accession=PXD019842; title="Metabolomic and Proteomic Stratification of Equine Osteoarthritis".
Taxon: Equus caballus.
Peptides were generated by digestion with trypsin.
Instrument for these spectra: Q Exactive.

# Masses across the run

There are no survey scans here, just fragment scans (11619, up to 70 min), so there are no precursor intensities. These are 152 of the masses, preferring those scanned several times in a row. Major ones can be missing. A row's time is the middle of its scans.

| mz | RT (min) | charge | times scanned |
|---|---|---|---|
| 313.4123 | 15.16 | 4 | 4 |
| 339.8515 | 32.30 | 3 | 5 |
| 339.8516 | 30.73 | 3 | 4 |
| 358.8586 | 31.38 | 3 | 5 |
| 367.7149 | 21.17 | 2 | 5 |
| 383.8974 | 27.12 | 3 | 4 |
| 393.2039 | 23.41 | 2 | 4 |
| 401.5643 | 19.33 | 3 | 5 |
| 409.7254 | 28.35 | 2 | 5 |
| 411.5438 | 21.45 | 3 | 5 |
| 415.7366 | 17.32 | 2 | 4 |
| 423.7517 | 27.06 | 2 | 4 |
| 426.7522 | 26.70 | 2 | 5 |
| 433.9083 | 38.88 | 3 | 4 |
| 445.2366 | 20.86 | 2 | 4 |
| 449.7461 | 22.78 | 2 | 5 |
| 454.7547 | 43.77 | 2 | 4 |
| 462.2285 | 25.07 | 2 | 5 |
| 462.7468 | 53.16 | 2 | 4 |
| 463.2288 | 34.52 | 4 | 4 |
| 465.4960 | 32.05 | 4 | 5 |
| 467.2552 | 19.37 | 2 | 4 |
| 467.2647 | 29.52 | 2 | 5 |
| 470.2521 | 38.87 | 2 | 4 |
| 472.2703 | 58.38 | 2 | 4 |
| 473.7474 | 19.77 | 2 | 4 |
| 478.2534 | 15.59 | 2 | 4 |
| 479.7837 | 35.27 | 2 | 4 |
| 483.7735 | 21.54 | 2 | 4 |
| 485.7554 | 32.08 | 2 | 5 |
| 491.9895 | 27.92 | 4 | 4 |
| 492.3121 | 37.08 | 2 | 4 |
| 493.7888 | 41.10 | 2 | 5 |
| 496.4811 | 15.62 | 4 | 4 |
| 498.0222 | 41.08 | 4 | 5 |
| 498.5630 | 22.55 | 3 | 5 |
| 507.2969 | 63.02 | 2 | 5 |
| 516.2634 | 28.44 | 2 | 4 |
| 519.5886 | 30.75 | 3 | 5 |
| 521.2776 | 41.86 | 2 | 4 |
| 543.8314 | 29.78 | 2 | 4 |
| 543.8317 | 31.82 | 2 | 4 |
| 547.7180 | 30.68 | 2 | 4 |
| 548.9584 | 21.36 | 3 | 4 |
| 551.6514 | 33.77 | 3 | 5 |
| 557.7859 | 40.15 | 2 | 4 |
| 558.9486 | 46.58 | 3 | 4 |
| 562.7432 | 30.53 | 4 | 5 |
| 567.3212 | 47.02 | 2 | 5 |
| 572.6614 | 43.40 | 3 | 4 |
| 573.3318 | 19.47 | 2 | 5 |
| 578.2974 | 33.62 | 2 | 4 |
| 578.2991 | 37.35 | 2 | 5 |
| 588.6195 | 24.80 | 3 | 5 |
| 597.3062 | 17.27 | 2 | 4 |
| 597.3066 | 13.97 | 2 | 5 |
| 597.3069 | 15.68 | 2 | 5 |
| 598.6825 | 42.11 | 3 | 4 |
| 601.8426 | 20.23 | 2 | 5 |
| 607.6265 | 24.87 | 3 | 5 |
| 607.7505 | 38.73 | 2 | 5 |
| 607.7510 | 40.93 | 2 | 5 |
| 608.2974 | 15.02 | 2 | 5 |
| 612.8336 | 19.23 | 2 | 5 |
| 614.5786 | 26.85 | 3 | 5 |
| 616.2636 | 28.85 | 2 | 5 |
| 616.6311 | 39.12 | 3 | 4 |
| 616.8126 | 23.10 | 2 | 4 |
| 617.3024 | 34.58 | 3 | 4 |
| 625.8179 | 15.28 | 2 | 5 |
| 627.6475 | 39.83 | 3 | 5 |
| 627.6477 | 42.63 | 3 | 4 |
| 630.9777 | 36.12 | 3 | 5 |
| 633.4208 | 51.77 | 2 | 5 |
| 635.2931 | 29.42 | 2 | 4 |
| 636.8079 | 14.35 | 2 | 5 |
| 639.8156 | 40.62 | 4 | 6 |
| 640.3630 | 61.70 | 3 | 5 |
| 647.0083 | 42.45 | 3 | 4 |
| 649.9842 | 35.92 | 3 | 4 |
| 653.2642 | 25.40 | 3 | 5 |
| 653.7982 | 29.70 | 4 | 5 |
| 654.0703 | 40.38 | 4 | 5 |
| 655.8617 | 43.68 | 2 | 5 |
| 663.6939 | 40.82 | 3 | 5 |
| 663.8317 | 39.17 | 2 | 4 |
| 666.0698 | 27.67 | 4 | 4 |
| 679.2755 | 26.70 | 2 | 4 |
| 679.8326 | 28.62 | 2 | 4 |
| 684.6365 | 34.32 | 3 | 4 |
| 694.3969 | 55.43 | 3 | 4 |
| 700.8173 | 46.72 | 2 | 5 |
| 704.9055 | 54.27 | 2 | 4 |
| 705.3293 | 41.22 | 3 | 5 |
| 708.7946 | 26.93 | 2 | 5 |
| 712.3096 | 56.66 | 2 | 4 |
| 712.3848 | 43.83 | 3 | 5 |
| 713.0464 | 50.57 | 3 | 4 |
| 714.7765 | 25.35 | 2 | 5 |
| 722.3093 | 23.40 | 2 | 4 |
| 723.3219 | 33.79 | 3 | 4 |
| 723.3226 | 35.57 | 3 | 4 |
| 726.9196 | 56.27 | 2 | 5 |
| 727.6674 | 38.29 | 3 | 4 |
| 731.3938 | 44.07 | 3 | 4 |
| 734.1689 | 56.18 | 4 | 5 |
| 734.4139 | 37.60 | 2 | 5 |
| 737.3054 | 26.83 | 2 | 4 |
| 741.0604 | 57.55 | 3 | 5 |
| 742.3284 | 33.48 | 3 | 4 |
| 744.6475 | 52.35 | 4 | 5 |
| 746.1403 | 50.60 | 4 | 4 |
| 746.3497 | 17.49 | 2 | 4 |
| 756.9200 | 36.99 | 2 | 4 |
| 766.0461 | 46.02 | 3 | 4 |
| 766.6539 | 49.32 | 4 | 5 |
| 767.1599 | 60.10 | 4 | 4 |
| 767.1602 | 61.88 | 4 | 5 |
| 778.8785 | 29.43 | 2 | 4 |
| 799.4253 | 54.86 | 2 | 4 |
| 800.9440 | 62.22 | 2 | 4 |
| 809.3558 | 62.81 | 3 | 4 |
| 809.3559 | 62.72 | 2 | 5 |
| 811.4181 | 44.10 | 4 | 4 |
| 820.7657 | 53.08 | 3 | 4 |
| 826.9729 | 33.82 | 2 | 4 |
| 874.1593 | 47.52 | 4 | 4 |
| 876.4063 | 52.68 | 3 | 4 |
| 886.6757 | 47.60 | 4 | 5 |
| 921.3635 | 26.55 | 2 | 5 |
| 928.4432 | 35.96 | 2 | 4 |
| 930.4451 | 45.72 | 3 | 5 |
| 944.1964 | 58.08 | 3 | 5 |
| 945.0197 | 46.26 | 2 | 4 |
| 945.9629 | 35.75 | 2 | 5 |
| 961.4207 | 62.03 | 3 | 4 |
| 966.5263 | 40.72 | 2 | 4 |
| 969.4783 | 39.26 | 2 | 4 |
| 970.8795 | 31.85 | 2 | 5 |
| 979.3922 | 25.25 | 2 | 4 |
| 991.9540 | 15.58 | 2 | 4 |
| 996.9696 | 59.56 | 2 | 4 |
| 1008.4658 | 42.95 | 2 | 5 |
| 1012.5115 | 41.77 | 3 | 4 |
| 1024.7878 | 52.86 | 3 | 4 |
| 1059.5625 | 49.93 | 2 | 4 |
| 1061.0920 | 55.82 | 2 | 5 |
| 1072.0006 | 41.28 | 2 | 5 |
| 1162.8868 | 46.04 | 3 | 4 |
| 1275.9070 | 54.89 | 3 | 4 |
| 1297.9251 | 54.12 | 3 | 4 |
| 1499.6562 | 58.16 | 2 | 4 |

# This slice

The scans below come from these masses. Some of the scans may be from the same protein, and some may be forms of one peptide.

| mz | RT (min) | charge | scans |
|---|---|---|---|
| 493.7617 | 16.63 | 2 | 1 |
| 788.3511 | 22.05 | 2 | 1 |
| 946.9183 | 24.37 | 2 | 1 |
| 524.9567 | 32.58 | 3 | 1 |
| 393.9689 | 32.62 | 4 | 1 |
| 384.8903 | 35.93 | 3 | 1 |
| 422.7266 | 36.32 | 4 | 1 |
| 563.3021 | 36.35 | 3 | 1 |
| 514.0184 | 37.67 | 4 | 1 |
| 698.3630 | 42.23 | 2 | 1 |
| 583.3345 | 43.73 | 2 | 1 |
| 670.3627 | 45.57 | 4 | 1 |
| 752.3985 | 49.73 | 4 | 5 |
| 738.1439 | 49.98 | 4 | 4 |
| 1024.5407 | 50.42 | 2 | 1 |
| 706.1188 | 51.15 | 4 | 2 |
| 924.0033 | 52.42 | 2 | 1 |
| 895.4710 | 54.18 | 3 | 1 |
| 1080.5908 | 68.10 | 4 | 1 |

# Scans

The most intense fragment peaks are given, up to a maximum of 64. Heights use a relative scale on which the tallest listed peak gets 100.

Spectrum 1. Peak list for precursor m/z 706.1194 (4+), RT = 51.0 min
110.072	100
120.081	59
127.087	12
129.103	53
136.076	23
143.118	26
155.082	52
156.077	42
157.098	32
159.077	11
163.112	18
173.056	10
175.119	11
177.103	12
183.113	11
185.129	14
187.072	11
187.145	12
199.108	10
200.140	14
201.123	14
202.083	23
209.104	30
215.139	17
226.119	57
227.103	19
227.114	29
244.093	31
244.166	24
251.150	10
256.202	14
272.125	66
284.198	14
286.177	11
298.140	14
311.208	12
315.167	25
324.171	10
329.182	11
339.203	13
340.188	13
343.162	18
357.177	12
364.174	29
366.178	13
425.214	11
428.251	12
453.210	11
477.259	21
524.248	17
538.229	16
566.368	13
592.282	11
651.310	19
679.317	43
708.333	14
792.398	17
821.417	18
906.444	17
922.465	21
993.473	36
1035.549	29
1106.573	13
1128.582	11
Peak assignments: 156.077 -> y1 +H, 227.114 -> y2 +A, 364.174 -> y3 +H, 477.259 -> y4 +L, 592.282 -> y5 +D, 679.317 -> y6 +S, 792.398 -> y7 +L, 906.444 -> y8 +N, 993.473 -> y9 +S, 157.098 -> b2 +VG, 272.125 -> b3 +D, 343.162 -> b4 +A, 209.104 -> y2-H2O, 129.103 -> a2, 315.167 -> a4, 226.119 -> int(PGA), 244.093 -> int(GDA), 284.198 -> int(LAV), 286.177 -> int(ALT), 329.182 -> int(GALS), 339.203 -> int(LPGA), 357.177 -> int(GDAL), 366.178 -> int(HLD), 428.251 -> int(LSNL), 453.210 -> int(SDLH), 110.072 -> immonium H
Proposed sequence: VGDALTLAVGHLDDLPGALSNLSDLHAH (confidence 0.90)
From: Hemoglobin subunit alpha (HBA, P01958) (or a close relative)

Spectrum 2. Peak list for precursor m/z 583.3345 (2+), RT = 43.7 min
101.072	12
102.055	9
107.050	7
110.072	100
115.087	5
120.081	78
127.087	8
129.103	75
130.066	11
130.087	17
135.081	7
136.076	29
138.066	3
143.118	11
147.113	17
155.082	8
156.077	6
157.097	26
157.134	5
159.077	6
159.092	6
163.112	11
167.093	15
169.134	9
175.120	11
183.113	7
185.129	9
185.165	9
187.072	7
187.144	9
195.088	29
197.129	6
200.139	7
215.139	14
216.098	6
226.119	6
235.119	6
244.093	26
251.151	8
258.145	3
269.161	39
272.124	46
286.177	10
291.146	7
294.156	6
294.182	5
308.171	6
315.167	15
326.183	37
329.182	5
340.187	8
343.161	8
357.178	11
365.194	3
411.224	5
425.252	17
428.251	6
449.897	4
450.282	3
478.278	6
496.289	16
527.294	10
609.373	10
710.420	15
Relative to scan 1, this peptide measures about 1655.79 Da lighter. The peaks in common include that scan's b2, b3 and b4.
Peak assignments: 269.161 -> y2 +HL, 326.183 -> y3 +G, 425.252 -> y4 +V, 496.289 -> y5 +A, 609.373 -> y6 +L, 710.420 -> y7 +T, 157.097 -> b2 +VG, 272.124 -> b3 +D, 343.161 -> b4 +A, 251.151 -> y2-H2O, 308.171 -> y3-H2O, 129.103 -> a2, 315.167 -> a4, 157.134 -> int(AL-CO), 159.077 -> int(DA-CO), 167.093 -> int(GH-CO), 185.129 -> int(AL), 187.072 -> int(DA), 187.144 -> int(LT-CO), 195.088 -> int(GH), 197.129 -> int(LT-H2O), 215.139 -> int(LT), 244.093 -> int(GDA), 286.177 -> int(ALT), 294.156 -> int(VGH), 357.178 -> int(GDAL), 365.194 -> int(AVGH), 110.072 -> immonium H
Proposed sequence: VGDALTLAVGHL (confidence 0.99)
From: Hemoglobin subunit alpha (HBA, P01958) (or a close relative)

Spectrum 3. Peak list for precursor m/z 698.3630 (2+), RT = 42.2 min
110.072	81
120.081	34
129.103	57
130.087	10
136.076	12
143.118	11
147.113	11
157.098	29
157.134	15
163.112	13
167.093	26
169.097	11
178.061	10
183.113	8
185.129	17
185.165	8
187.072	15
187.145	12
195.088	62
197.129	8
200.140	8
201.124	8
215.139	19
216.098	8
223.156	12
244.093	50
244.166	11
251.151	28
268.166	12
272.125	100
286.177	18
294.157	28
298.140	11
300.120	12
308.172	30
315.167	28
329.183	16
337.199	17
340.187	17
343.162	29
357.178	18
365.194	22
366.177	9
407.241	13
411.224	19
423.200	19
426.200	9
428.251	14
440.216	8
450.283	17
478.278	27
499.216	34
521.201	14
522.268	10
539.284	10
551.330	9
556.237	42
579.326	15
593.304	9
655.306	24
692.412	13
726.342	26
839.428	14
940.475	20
Compared with scan 2, the neutral mass is about 230.06 Da heavier. Shared peaks include that scan's b2, b3 and b4. Shifted by that mass: scan 2's y2 to 499.216 (y4 here), y3 to 556.237 (y5 here), y4 to 655.306 (y6 here), y5 to 726.342 (y7 here), y6 to 839.428 (y8 here).
Peak assignments: 499.216 -> y4, 556.237 -> y5 +G, 655.306 -> y6 +V, 726.342 -> y7 +A, 839.428 -> y8 +L, 940.475 -> y9 +T, 157.098 -> b2 +VG, 272.125 -> b3 +D, 343.162 -> b4 +A, 539.284 -> b6-H2O, 129.103 -> a2, 315.167 -> a4, 244.093 -> int(GDA), 268.166 -> int(ALT-H2O), 286.177 -> int(ALT), 294.157 -> int(VGH), 308.172 -> int(GHL), 357.178 -> int(GDAL), 365.194 -> int(AVGH), 366.177 -> int(HLD), 407.241 -> int(VGHL), 423.200 -> int(GHLD), 110.072 -> immonium H
Proposed sequence: VGDALTLAVGHLDD (confidence 0.99)
From: Hemoglobin subunit alpha (HBA, P01958) (or a close relative)

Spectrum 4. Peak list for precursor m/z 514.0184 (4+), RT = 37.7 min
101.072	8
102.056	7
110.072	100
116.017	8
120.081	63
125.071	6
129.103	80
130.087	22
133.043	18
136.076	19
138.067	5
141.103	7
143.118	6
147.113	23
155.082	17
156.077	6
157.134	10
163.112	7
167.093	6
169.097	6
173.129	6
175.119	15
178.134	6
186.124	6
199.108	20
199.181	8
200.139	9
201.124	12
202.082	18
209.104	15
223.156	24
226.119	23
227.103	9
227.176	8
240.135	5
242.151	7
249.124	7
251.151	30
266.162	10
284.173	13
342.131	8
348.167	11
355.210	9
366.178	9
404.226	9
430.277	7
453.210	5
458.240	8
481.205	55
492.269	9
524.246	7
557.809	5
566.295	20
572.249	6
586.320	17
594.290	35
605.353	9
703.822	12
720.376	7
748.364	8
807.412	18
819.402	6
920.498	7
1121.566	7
Peak assignments: 147.113 -> y1 +K, 284.173 -> y2 +H, 355.210 -> y3 +A, 492.269 -> y4 +H, 605.353 -> y5 +L, 720.376 -> y6 +D, 807.412 -> y7 +S, 920.498 -> y8 +L, 1121.566 -> y10 +SN, 251.151 -> b2 +HL, 366.178 -> b3 +D, 481.205 -> b4 +D, 594.290 -> b5 +L, 748.364 -> b7 +PG, 819.402 -> b8 +A, 129.103 -> y1-H2O, 130.087 -> y1-NH3, 266.162 -> y2-H2O, 348.167 -> b3-H2O, 223.156 -> a2, 453.210 -> a4, 566.295 -> a5, 155.082 -> int(PG), 173.129 -> int(LS-CO), 201.124 -> int(LS), 202.082 -> int(SN), 209.104 -> int(HA), 226.119 -> int(PGA), 242.151 -> int(GAL), 110.072 -> immonium H
Proposed sequence: HLDDLPGALSNLSDLHAHK (confidence 0.99)
From: Hemoglobin subunit alpha (HBA, P01958) (or a close relative)

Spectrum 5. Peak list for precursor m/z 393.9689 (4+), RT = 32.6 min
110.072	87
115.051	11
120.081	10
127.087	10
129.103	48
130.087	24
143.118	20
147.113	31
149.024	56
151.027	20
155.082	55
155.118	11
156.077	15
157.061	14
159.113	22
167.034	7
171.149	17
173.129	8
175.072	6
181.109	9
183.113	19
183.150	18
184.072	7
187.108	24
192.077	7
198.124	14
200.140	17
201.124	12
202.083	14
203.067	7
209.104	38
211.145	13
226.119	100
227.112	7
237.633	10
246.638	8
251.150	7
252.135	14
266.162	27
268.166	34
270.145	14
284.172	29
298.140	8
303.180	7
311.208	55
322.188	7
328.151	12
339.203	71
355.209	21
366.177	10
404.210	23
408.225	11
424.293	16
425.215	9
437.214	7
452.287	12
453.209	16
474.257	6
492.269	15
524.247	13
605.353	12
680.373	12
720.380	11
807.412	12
Relative to scan 4, this peptide measures about 480.20 Da lighter. The peaks in common include that scan's y1, y2, y3, y4, y5, y6 and y7. Moved by the same mass: scan 4's b7 to 268.166 (b3 here), b8 to 339.203 (b4 here).
Peak assignments: 147.113 -> y1 +K, 284.172 -> y2 +H, 355.209 -> y3 +A, 492.269 -> y4 +H, 246.638 -> y4²⁺, 605.353 -> y5 +L, 303.180 -> y5²⁺, 720.380 -> y6 +D, 807.412 -> y7 +S, 404.210 -> y7²⁺, 211.145 -> b2 +LP, 268.166 -> b3 +G, 339.203 -> b4 +A, 452.287 -> b5 +L, 129.103 -> y1-H2O, 130.087 -> y1-NH3, 266.162 -> y2-H2O, 474.257 -> y4-H2O, 183.150 -> a2, 311.208 -> a4, 424.293 -> a5, 226.119 -> int(PGA), 322.188 -> int(LHA), 366.177 -> int(DLH), 437.214 -> int(DLHA), 453.209 -> int(SDLH), 110.072 -> immonium H
Proposed sequence: LPGALSNLSDLHAHK (confidence 0.99)
From: Hemoglobin subunit alpha (HBA, P01958) (or a close relative)

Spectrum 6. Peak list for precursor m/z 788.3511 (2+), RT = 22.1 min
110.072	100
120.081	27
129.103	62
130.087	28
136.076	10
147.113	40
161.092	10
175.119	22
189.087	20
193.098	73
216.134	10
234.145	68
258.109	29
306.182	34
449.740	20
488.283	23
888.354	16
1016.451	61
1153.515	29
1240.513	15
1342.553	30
Peak assignments: 147.113 -> y1 +K, 234.145 -> y2 +S, 1016.451 -> y9, 1153.515 -> y10 +H, 189.087 -> b2 +TS, 1342.553 -> b12, 129.103 -> y1-H2O, 130.087 -> y1-NH3, 216.134 -> y2-H2O, 258.109 -> b3-H2O, 161.092 -> a2, 110.072 -> immonium H, 120.081 -> immonium F
Proposed sequence: TSSFHSSLTEQDSK and a sodium ion in place of a proton (+21.982 Da), position not fixed by the fragments (confidence 0.40)
From: Ig-like domain-containing protein (A0A3Q2LJM7), if the peptide is right

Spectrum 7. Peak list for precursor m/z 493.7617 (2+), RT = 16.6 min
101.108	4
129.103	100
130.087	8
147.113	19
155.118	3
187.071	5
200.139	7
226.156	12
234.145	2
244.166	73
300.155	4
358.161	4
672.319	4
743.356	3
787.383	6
Peak assignments: 147.113 -> y1 +K, 244.166 -> y2 +P, 743.356 -> b7, 129.103 -> y1-H2O, 130.087 -> y1-NH3, 226.156 -> y2-H2O, 101.108 -> a1
Proposed sequence: KEETPGTPK (confidence 0.75)
From: Translocation protein SEC62 (SEC62, F6WQ69), if the peptide is right

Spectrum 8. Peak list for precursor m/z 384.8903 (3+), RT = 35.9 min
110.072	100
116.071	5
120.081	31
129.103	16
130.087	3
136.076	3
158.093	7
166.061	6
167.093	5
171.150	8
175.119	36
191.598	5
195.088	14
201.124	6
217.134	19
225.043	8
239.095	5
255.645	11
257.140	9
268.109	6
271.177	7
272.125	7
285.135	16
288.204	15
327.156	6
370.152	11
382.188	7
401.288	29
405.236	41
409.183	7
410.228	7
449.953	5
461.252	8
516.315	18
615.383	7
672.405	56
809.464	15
Peak assignments: 175.119 -> y1 +R, 288.204 -> y2 +L, 401.288 -> y3 +I, 516.315 -> y4 +D, 615.383 -> y5 +V, 672.405 -> y6 +G, 809.464 -> y7 +H, 405.236 -> y7²⁺, 158.093 -> y1-NH3, 271.177 -> y2-NH3, 167.093 -> int(HG-CO), 195.088 -> int(HG), 257.140 -> int(FH-CO), 272.125 -> int(GVD), 285.135 -> int(FH), 382.188 -> int(PFH), 409.183 -> int(HGVD), 110.072 -> immonium H, 120.081 -> immonium F
Proposed sequence: VPFHGVDILR (confidence 0.99)
From: Galectin (F6VZR0)

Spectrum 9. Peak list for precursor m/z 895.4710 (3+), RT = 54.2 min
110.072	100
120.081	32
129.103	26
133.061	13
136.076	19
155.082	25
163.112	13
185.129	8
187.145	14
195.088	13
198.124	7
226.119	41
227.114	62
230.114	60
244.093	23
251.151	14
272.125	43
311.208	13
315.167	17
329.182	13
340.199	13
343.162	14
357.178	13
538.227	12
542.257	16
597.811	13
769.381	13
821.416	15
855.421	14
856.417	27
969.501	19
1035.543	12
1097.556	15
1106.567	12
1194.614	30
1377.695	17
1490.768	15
Against scan 1, this peptide measures about 137.06 Da lighter. The peaks in common include scan 1's b3 and b4. Shifted by that mass: scan 1's y3 to 227.114 (y2 here), y4 to 340.199 (y3 here), y6 to 542.257 (y5 here), y8 to 769.381 (y7 here), y9 to 856.417 (y8 here).
Peak assignments: 227.114 -> y2 +HA, 340.199 -> y3 +L, 542.257 -> y5 +SD, 769.381 -> y7 +NL, 856.417 -> y8 +S, 969.501 -> y9 +L, 1097.556 -> y11 +GA, 1194.614 -> y12 +P, 597.811 -> y12²⁺, 272.125 -> b3 +VGD, 343.162 -> b4 +A, 1377.695 -> b14, 1490.768 -> b15 +L, 129.103 -> a2, 315.167 -> a4, 155.082 -> int(PG), 185.129 -> int(AL), 195.088 -> int(GH), 226.119 -> int(PGA), 244.093 -> int(GDA), 251.151 -> int(HL), 329.182 -> int(GALS), 357.178 -> int(GDAL), 110.072 -> immonium H
Proposed sequence: VGDALTLAVGHLDDLPGALSNLSDLHA (confidence 0.90)
From: Hemoglobin subunit alpha (HBA, P01958) (or a close relative)

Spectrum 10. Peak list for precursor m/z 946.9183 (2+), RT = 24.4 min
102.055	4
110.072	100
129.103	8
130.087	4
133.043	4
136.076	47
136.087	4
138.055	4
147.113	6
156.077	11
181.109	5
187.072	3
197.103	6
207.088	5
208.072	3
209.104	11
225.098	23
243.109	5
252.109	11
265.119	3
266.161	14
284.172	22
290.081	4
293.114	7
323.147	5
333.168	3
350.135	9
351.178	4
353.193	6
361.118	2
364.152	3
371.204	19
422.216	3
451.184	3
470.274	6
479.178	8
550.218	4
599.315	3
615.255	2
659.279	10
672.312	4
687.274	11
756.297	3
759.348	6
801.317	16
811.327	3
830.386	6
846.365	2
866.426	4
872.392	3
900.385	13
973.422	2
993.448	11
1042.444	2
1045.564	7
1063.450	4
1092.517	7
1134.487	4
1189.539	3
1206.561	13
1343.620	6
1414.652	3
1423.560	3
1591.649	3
Peak assignments: 147.113 -> y1 +K, 284.172 -> y2 +H, 371.204 -> y3 +S, 470.274 -> y4 +V, 599.315 -> y5 +E, 759.348 -> y6 +C(+57.02), 830.386 -> y7 +A, 993.448 -> y8 +Y, 1092.517 -> y9 +V, 1206.561 -> y10 +N, 1343.620 -> y11 +H, 672.312 -> y11²⁺, 1414.652 -> y12 +A, 187.072 -> b2 +AD, 350.135 -> b3 +Y, 479.178 -> b4 +E, 550.218 -> b5 +A, 687.274 -> b6 +H, 801.317 -> b7 +N, 900.385 -> b8 +V, 1063.450 -> b9 +Y, 1134.487 -> b10 +A, 1423.560 -> b12 +C(+57.02)E, 129.103 -> y1-H2O, 130.087 -> y1-NH3, 266.161 -> y2-H2O, 353.193 -> y3-H2O, 1189.539 -> y10-NH3, 1591.649 -> b14-H2O, 451.184 -> a4, 659.279 -> a6, 872.392 -> a8, 181.109 -> int(AH-CO), 197.103 -> int(SH-CO), 207.088 -> int(SH-H2O), 209.104 -> int(AH), 225.098 -> int(SH), 252.109 -> int(HN), 265.119 -> int(YE-CO), 290.081 -> int(C(+57.02)E), 293.114 -> int(YE), 323.147 -> int(AHN), 351.178 -> int(HNV), 361.118 -> int(AC(+57.02)E), 364.152 -> int(YEA), 422.216 -> int(AHNV), 102.055 -> immonium E, 110.072 -> immonium H, 133.043 -> immonium C(cam), 136.076 -> immonium Y
Proposed sequence: ADYEAHNVYAC(+57.02)EVSHK (confidence 0.99)
From: Ig-like domain-containing protein (A0A3Q2LJM7)

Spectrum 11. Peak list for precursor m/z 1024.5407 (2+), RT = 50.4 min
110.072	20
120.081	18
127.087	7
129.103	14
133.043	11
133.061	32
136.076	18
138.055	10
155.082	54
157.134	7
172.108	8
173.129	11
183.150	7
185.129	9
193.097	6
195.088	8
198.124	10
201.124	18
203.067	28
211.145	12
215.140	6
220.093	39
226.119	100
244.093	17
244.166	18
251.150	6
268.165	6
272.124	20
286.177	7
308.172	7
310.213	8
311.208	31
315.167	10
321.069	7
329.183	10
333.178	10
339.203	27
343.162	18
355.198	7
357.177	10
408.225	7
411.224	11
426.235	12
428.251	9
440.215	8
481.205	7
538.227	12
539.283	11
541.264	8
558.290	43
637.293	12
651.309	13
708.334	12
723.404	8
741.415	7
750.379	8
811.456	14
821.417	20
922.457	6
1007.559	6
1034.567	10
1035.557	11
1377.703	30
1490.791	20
Compared with scan 9, the neutral mass is about 636.32 Da lighter. Shared peaks include scan 9's b3, b4, b14 and b15. Shifted by that mass: that scan's y7 to 133.061 (y1 here), y8 to 220.093 (y2 here), y9 to 333.178 (y3 here), y12 to 558.290 (y6 here).
Peak assignments: 133.061 -> y1 +N, 220.093 -> y2 +S, 333.178 -> y3 +L, 558.290 -> y6 +PGA, 272.124 -> b3 +VGD, 343.162 -> b4 +A, 741.415 -> b8, 1034.567 -> b11 +VGH, 1377.703 -> b14 +LDD, 1490.791 -> b15 +L, 203.067 -> y2-NH3, 315.167 -> y3-H2O, 541.264 -> y6-NH3, 539.283 -> b6-H2O, 723.404 -> b8-H2O, 129.103 -> a2, 226.119 -> int(PGA), 244.093 -> int(GDA), 268.165 -> int(LPG), 286.177 -> int(ALT), 308.172 -> int(GHL), 329.183 -> int(GALS), 339.203 -> int(LPGA), 357.177 -> int(GDAL), 426.235 -> int(PGALS), 481.205 -> int(HLDD), 110.072 -> immonium H
Proposed sequence: VGDALTLAVGHLDDLPGALSN (confidence 0.90)
From: Hemoglobin subunit alpha (HBA, P01958) (or a close relative)

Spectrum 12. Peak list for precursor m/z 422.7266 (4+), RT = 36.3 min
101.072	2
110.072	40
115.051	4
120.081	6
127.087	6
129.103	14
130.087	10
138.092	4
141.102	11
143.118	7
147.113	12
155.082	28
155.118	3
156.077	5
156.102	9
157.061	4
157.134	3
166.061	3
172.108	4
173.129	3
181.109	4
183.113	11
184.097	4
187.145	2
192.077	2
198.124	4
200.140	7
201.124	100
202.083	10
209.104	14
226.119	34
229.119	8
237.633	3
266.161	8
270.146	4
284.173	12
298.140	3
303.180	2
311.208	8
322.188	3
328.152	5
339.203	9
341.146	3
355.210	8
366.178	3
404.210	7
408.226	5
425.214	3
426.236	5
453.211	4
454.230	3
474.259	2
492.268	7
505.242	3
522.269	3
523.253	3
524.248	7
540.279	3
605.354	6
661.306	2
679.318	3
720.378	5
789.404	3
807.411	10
Relative to scan 5, this peptide measures about 115.03 Da heavier. Shared peaks include that scan's y2, y3, y4, y5, y5²⁺, y6, y7 and y7²⁺. Shifted by that mass: that scan's b4 to 454.230 (b5 here).
Peak assignments: 147.113 -> y1 +K, 284.173 -> y2 +H, 355.210 -> y3 +A, 492.268 -> y4 +H, 605.354 -> y5 +L, 303.180 -> y5²⁺, 720.378 -> y6 +D, 807.411 -> y7 +S, 404.210 -> y7²⁺, 229.119 -> b2 +DL, 454.230 -> b5 +PGA, 129.103 -> y1-H2O, 130.087 -> y1-NH3, 266.161 -> y2-H2O, 474.259 -> y4-H2O, 789.404 -> y7-H2O, 201.124 -> a2, 426.236 -> a5, 127.087 -> int(PG-CO), 155.082 -> int(PG), 181.109 -> int(HA-CO), 202.083 -> int(SN), 209.104 -> int(HA), 226.119 -> int(PGA), 322.188 -> int(LHA), 339.203 -> int(LPGA), 366.178 -> int(DLH), 453.211 -> int(SDLH), 540.279 -> int(PGALSN), 110.072 -> immonium H
Proposed sequence: DLPGALSNLSDLHAHK (confidence 0.99)
From: Hemoglobin subunit alpha (HBA, P01958) (or a close relative)

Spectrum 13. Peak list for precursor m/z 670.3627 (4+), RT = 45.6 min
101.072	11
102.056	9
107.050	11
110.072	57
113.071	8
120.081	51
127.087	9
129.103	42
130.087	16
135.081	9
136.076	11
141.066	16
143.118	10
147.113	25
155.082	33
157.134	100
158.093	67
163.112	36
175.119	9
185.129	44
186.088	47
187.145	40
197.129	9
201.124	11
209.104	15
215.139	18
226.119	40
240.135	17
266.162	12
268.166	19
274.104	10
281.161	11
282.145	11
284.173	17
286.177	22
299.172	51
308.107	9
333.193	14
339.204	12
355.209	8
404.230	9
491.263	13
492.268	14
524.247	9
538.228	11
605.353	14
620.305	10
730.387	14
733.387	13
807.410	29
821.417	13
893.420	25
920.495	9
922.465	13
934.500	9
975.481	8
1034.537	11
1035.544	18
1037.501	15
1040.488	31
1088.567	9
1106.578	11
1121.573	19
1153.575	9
Relative to scan 4, the neutral mass is about 625.38 Da heavier. The peaks in common include scan 4's y1, y2, y3, y4, y5, y7, y8 and y10. Shifted by that mass: scan 4's b4 to 1106.578 (b11 here).
Peak assignments: 147.113 -> y1 +K, 284.173 -> y2 +H, 355.209 -> y3 +A, 492.268 -> y4 +H, 605.353 -> y5 +L, 807.410 -> y7 +SD, 920.495 -> y8 +L, 1034.537 -> y9 +N, 1121.573 -> y10 +S, 730.387 -> y14²⁺, 185.129 -> b2 +AL, 286.177 -> b3 +T, 1106.578 -> b11, 129.103 -> y1-H2O, 130.087 -> y1-NH3, 266.162 -> y2-H2O, 268.166 -> b3-H2O, 1088.567 -> b11-H2O, 157.134 -> a2, 226.119 -> int(PGA), 339.204 -> int(LPGA), 110.072 -> immonium H
Proposed sequence: ALTLAVGHLDDLPGALSNLSDLHAHK (confidence 0.99)
From: Hemoglobin subunit alpha (HBA, P01958) (or a close relative)

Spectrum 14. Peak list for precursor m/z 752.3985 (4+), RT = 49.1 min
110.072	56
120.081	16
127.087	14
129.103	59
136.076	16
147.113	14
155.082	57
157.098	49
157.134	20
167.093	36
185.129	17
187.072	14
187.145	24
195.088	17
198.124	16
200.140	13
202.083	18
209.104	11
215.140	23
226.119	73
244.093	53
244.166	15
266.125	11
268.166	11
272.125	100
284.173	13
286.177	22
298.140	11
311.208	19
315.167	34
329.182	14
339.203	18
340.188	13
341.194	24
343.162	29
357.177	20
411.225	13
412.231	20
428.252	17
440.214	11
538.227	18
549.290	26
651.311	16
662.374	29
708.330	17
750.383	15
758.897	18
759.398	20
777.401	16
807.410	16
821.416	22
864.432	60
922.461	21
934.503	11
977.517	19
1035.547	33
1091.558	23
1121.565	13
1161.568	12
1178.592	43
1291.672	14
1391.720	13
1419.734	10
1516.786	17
Compared with scan 1, this peptide measures about 185.12 Da heavier. Recurring here: scan 1's b2, b3 and b4. Moved by the same mass: scan 1's y1 to 341.194 (y2 here), y2 to 412.231 (y3 here), y3 to 549.290 (y4 here), y4 to 662.374 (y5 here), y5 to 777.401 (y6 here).
Peak assignments: 147.113 -> y1 +K, 341.194 -> y2 +H(+57.02), 412.231 -> y3 +A, 549.290 -> y4 +H, 662.374 -> y5 +L, 777.401 -> y6 +D, 864.432 -> y7 +S, 977.517 -> y8 +L, 1091.558 -> y9 +N, 1178.592 -> y10 +S, 1291.672 -> y11 +L, 1419.734 -> y13 +GA, 1516.786 -> y14 +P, 758.897 -> y14²⁺, 157.098 -> b2 +VG, 272.125 -> b3 +D, 343.162 -> b4 +A, 759.398 -> y6-H2O, 1161.568 -> y10-NH3, 750.383 -> y14-NH3²⁺, 129.103 -> a2, 315.167 -> a4, 127.087 -> int(PG-CO), 155.082 -> int(PG), 157.134 -> int(AL-CO), 167.093 -> int(GH-CO), 185.129 -> int(AL), 187.072 -> int(DA), 187.145 -> int(LT-CO), 195.088 -> int(GH), 202.083 -> int(SN), 209.104 -> int(HA), 215.140 -> int(LT), 226.119 -> int(PGA), 244.093 -> int(GDA), 266.125 -> int(AH(+57.02)), 268.166 -> int(LPG), 286.177 -> int(ALT), 329.182 -> int(GALS), 339.203 -> int(LPGA), 357.177 -> int(GDAL), 428.252 -> int(LSNL), 110.072 -> immonium H
Proposed sequence: VGDALTLAVGHLDDLPGALSNLSDLHAH(+57.02)K (confidence 0.65) or VGDALTLAVGHLDDLPGALSNLSDLH(+57.02)AHK (confidence 0.05)
Positional isomers that this scan does not fully resolve.
From: Hemoglobin subunit alpha (HBA, P01958) (or a close relative), if the peptide is right

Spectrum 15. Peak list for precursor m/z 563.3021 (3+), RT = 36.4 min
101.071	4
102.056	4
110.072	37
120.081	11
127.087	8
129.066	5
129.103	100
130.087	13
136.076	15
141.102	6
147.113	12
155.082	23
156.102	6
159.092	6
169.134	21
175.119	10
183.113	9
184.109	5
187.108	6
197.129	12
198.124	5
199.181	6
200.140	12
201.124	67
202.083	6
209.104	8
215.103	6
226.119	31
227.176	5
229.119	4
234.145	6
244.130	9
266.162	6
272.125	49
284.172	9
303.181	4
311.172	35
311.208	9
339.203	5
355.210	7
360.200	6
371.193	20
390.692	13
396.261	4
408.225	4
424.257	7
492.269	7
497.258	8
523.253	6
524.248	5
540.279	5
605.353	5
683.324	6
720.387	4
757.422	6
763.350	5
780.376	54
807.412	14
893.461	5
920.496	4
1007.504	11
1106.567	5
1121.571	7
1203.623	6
Same neutral mass as scan 12, at another charge and at about the same time. Shared peaks include that scan's y1, y2, y3, y4, y5, y5²⁺, y6 and y7.
Peak assignments: 147.113 -> y1 +K, 284.172 -> y2 +H, 355.210 -> y3 +A, 492.269 -> y4 +H, 605.353 -> y5 +L, 303.181 -> y5²⁺, 720.387 -> y6 +D, 807.412 -> y7 +S, 920.496 -> y8 +L, 1121.571 -> y10 +SN, 229.119 -> b2 +DL, 129.103 -> y1-H2O, 130.087 -> y1-NH3, 266.162 -> y2-H2O, 201.124 -> a2, 226.119 -> int(PGA), 339.203 -> int(LPGA), 540.279 -> int(PGALSN), 110.072 -> immonium H
Proposed sequence: DLPGALSNLSDLHAHK (confidence 0.90)
From: Hemoglobin subunit alpha (HBA, P01958) (or a close relative)

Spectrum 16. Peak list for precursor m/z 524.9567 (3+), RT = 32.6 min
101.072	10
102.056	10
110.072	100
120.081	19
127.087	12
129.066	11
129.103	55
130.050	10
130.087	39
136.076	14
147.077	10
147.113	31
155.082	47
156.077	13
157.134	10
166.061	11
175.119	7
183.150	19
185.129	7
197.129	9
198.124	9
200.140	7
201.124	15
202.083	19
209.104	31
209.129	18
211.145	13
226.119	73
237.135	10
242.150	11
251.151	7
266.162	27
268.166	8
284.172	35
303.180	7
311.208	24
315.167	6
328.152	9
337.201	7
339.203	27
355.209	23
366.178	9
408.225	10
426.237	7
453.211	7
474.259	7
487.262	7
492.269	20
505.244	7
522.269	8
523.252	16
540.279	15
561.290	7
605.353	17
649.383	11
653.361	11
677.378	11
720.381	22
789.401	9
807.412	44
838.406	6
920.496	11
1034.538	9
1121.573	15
The same neutral mass as scan 5, at another charge and at about the same time. Shared peaks include scan 5's y1, y2, y3, y4, y5, y5²⁺, y6 and y7.
Peak assignments: 147.113 -> y1 +K, 284.172 -> y2 +H, 355.209 -> y3 +A, 492.269 -> y4 +H, 605.353 -> y5 +L, 303.180 -> y5²⁺, 720.381 -> y6 +D, 807.412 -> y7 +S, 920.496 -> y8 +L, 1034.538 -> y9 +N, 1121.573 -> y10 +S, 561.290 -> y10²⁺, 487.262 -> y14³⁺, 211.145 -> b2 +LP, 268.166 -> b3 +G, 339.203 -> b4 +A, 653.361 -> b7 +LSN, 129.103 -> y1-H2O, 130.087 -> y1-NH3, 266.162 -> y2-H2O, 337.201 -> y3-H2O, 474.259 -> y4-H2O, 789.401 -> y7-H2O, 183.150 -> a2, 311.208 -> a4, 101.072 -> int(GA-CO), 127.087 -> int(PG-CO), 129.066 -> int(GA), 155.082 -> int(PG), 157.134 -> int(AL-CO), 185.129 -> int(AL), 201.124 -> int(LS), 202.083 -> int(SN), 209.104 -> int(HA), 226.119 -> int(PGA), 242.150 -> int(GAL), 251.151 -> int(LH), 315.167 -> int(LSN), 366.178 -> int(DLH), 426.237 -> int(PGALS), 453.211 -> int(SDLH), 540.279 -> int(PGALSN), 110.072 -> immonium H
Proposed sequence: LPGALSNLSDLHAHK (confidence 0.99)
From: Hemoglobin subunit alpha (HBA, P01958) (or a close relative)

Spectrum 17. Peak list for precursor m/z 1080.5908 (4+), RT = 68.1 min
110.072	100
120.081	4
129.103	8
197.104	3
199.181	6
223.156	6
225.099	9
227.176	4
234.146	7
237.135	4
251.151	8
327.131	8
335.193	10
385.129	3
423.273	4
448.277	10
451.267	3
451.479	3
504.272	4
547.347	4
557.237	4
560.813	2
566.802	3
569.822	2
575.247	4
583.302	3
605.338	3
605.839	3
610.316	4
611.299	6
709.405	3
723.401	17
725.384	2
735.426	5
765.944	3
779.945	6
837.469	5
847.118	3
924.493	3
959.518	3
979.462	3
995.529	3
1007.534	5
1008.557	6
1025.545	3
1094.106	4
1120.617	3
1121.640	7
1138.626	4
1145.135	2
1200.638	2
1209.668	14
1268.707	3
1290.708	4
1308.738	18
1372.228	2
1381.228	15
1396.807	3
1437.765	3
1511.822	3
Peak assignments: 234.146 -> y2 +SK, 335.193 -> y3 +T, 448.277 -> y4 +L, 547.347 -> y5 +V, 735.426 -> y7 +ST, 1008.557 -> y10 +SSV, 1121.640 -> y11 +L, 1268.707 -> y12 +F, 1396.807 -> y13 +K, 1511.822 -> y14 +D, 1094.106 -> y21²⁺, 1381.228 -> y26²⁺, 1437.765 -> y27²⁺ +L, 227.176 -> b2 +LL, 451.267 -> b4 +SH, 611.299 -> b5 +C(+57.02), 837.469 -> b7 +LL, 924.493 -> b8 +S, 1025.545 -> b9 +T, 1138.626 -> b10 +L, 569.822 -> b10²⁺, 1209.668 -> b11 +A, 605.338 -> b11²⁺, 1308.738 -> b12 +V, 723.401 -> b13²⁺ +H, 779.945 -> b14²⁺ +L, 1200.638 -> b22²⁺, 129.103 -> y1-H2O, 1372.228 -> y26-H2O²⁺, 1007.534 -> b9-H2O, 504.272 -> b9-H2O²⁺, 1120.617 -> b10-H2O, 560.813 -> b10-H2O²⁺, 199.181 -> a2, 423.273 -> a4, 583.302 -> a5, 197.104 -> int(SH-CO), 223.156 -> int(HL-CO), 225.099 -> int(SH), 237.135 -> int(VH), 251.151 -> int(HL), 327.131 -> int(PND), 385.129 -> int(SHC(+57.02)), 575.247 -> int(PNDFT), 110.072 -> immonium H, 120.081 -> immonium F, 605.839 -> b11²⁺ M+1
Proposed sequence: LLSHC(+57.02)LLSTLAVHLPNDFTPAVHASLDKFLSSVSTVLTSK (confidence 0.99)
From: Hemoglobin subunit alpha (HBA, P01958) (or a close relative)

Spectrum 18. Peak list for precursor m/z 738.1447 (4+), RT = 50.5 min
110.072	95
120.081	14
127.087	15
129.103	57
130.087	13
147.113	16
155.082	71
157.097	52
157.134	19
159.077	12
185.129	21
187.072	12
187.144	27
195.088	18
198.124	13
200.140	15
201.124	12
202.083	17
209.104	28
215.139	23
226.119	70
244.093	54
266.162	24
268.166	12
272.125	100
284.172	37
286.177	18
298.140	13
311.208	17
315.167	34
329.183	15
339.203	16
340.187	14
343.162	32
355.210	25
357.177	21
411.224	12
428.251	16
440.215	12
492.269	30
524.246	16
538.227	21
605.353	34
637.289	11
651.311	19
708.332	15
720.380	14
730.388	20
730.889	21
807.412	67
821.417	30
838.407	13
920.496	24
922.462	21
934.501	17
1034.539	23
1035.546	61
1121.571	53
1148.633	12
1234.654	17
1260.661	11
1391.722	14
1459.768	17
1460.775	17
Against scan 1, the neutral mass is about 128.10 Da heavier. Shared peaks include that scan's b2, b3 and b4. Shifted by that mass: that scan's y1 to 284.172 (y2 here), y2 to 355.210 (y3 here), y3 to 492.269 (y4 here), y4 to 605.353 (y5 here), y5 to 720.380 (y6 here).
Peak assignments: 147.113 -> y1 +K, 284.172 -> y2 +H, 355.210 -> y3 +A, 492.269 -> y4 +H, 605.353 -> y5 +L, 720.380 -> y6 +D, 807.412 -> y7 +S, 920.496 -> y8 +L, 1034.539 -> y9 +N, 1121.571 -> y10 +S, 1234.654 -> y11 +L, 1459.768 -> y14 +PGA, 730.388 -> y14²⁺, 157.097 -> b2 +VG, 272.125 -> b3 +D, 343.162 -> b4 +A, 130.087 -> y1-NH3, 266.162 -> y2-H2O, 129.103 -> a2, 315.167 -> a4, 127.087 -> int(PG-CO), 155.082 -> int(PG), 157.134 -> int(AL-CO), 159.077 -> int(DA-CO), 185.129 -> int(AL), 187.072 -> int(DA), 187.144 -> int(LT-CO), 195.088 -> int(GH), 201.124 -> int(LS), 202.083 -> int(SN), 209.104 -> int(HA), 215.139 -> int(LT), 226.119 -> int(PGA), 244.093 -> int(GDA), 268.166 -> int(LPG), 286.177 -> int(ALT), 329.183 -> int(GALS), 339.203 -> int(LPGA), 357.177 -> int(GDAL), 428.251 -> int(LSNL), 110.072 -> immonium H, 730.889 -> y14²⁺ M+1, 1460.775 -> y14 M+1
Proposed sequence: VGDALTLAVGHLDDLPGALSNLSDLHAHK (confidence 0.99)
From: Hemoglobin subunit alpha (HBA, P01958) (or a close relative)

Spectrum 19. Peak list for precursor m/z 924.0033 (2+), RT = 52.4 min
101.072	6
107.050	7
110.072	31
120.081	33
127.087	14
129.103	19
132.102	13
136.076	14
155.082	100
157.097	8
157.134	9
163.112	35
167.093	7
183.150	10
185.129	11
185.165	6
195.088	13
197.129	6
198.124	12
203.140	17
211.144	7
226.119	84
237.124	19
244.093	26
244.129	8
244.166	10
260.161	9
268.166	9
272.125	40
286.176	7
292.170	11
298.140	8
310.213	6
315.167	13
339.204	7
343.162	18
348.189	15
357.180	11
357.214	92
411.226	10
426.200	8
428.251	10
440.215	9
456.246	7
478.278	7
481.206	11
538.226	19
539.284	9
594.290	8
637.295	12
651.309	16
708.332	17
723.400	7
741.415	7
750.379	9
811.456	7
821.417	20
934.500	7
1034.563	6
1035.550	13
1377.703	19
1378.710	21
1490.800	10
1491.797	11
Against scan 11, the neutral mass is about 201.07 Da lighter. Shared peaks include that scan's b3, b4, b8, b11, b14 and b15. Shifted by that mass: scan 11's y3 to 132.102 (y1 here), y6 to 357.214 (y4 here).
Peak assignments: 132.102 -> y1 +L, 203.140 -> y2 +A, 260.161 -> y3 +G, 357.214 -> y4 +P, 157.097 -> b2 +VG, 272.125 -> b3 +D, 343.162 -> b4 +A, 456.246 -> b5 +L, 741.415 -> b8 +TLA, 1034.563 -> b11 +VGH, 1377.703 -> b14 +LDD, 1490.800 -> b15 +L, 185.129 -> y2-H2O, 339.204 -> y4-H2O, 539.284 -> b6-H2O, 723.400 -> b8-H2O, 129.103 -> a2, 244.129 -> a3, 315.167 -> a4, 428.251 -> a5, 226.119 -> int(PGA), 244.093 -> int(GDA), 268.166 -> int(LPG), 286.176 -> int(ALT), 357.180 -> int(GDAL), 481.206 -> int(HLDD), 110.072 -> immonium H, 1378.710 -> b14 M+1, 1491.797 -> b15 M+1
Proposed sequence: VGDALTLAVGHLDDLPGAL (confidence 0.99)
From: Hemoglobin subunit alpha (HBA, P01958) (or a close relative)

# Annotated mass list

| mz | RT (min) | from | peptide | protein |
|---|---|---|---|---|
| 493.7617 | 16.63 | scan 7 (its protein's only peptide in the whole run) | KEETPGTPK (uncertain) | SEC62, if the peptide is right (rests on one peptide) |
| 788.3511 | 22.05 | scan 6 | TSSFHSSLTEQDSK + a sodium ion in place of a proton (+21.982 Da) (site open) (only a guess) | Ig-like domain-containing protein (A0A3Q2LJM7), if the peptide is right |
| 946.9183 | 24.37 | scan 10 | ADYEAHNVYAC(+57.02)EVSHK | Ig-like domain-containing protein (A0A3Q2LJM7) |
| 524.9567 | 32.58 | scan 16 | LPGALSNLSDLHAHK | HBA (or a close relative) |
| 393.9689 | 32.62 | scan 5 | LPGALSNLSDLHAHK | HBA (or a close relative) |
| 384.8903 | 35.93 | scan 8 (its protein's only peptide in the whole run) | VPFHGVDILR | Galectin (F6VZR0) (rests on one peptide) |
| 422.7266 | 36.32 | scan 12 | DLPGALSNLSDLHAHK | HBA (or a close relative) |
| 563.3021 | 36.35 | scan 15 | DLPGALSNLSDLHAHK | HBA (or a close relative) |
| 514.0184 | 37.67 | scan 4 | HLDDLPGALSNLSDLHAHK | HBA (or a close relative) |
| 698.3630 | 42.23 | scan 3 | VGDALTLAVGHLDD | HBA (or a close relative) |
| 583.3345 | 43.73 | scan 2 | VGDALTLAVGHL | HBA (or a close relative) |
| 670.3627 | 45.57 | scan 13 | ALTLAVGHLDDLPGALSNLSDLHAHK | HBA (or a close relative) |
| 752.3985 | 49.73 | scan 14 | VGDALTLAVGHLDDLPGALSNLSDLHAH(+57.02)K (uncertain) | HBA (or a close relative), if the peptide is right |
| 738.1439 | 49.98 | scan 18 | VGDALTLAVGHLDDLPGALSNLSDLHAHK | HBA (or a close relative) |
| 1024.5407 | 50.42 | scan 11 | VGDALTLAVGHLDDLPGALSN | HBA (or a close relative) |
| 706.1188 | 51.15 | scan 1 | VGDALTLAVGHLDDLPGALSNLSDLHAH | HBA (or a close relative) |
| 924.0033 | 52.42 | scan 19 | VGDALTLAVGHLDDLPGAL | HBA (or a close relative) |
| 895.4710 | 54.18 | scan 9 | VGDALTLAVGHLDDLPGALSNLSDLHA | HBA (or a close relative) |
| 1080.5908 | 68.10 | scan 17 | LLSHC(+57.02)LLSTLAVHLPNDFTPAVHASLDKFLSSVSTVLTSK | HBA (or a close relative) |

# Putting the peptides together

- Scans 1, 2, 3, 4, 5, 9, 11, 12, 13, 15, 16, 17, 18 and 19: 12 peptides of Hemoglobin subunit alpha (HBA, P01958). These scans cover residues 63-91 and 101-140 of its 142 residues. Scan 14 may belong here too.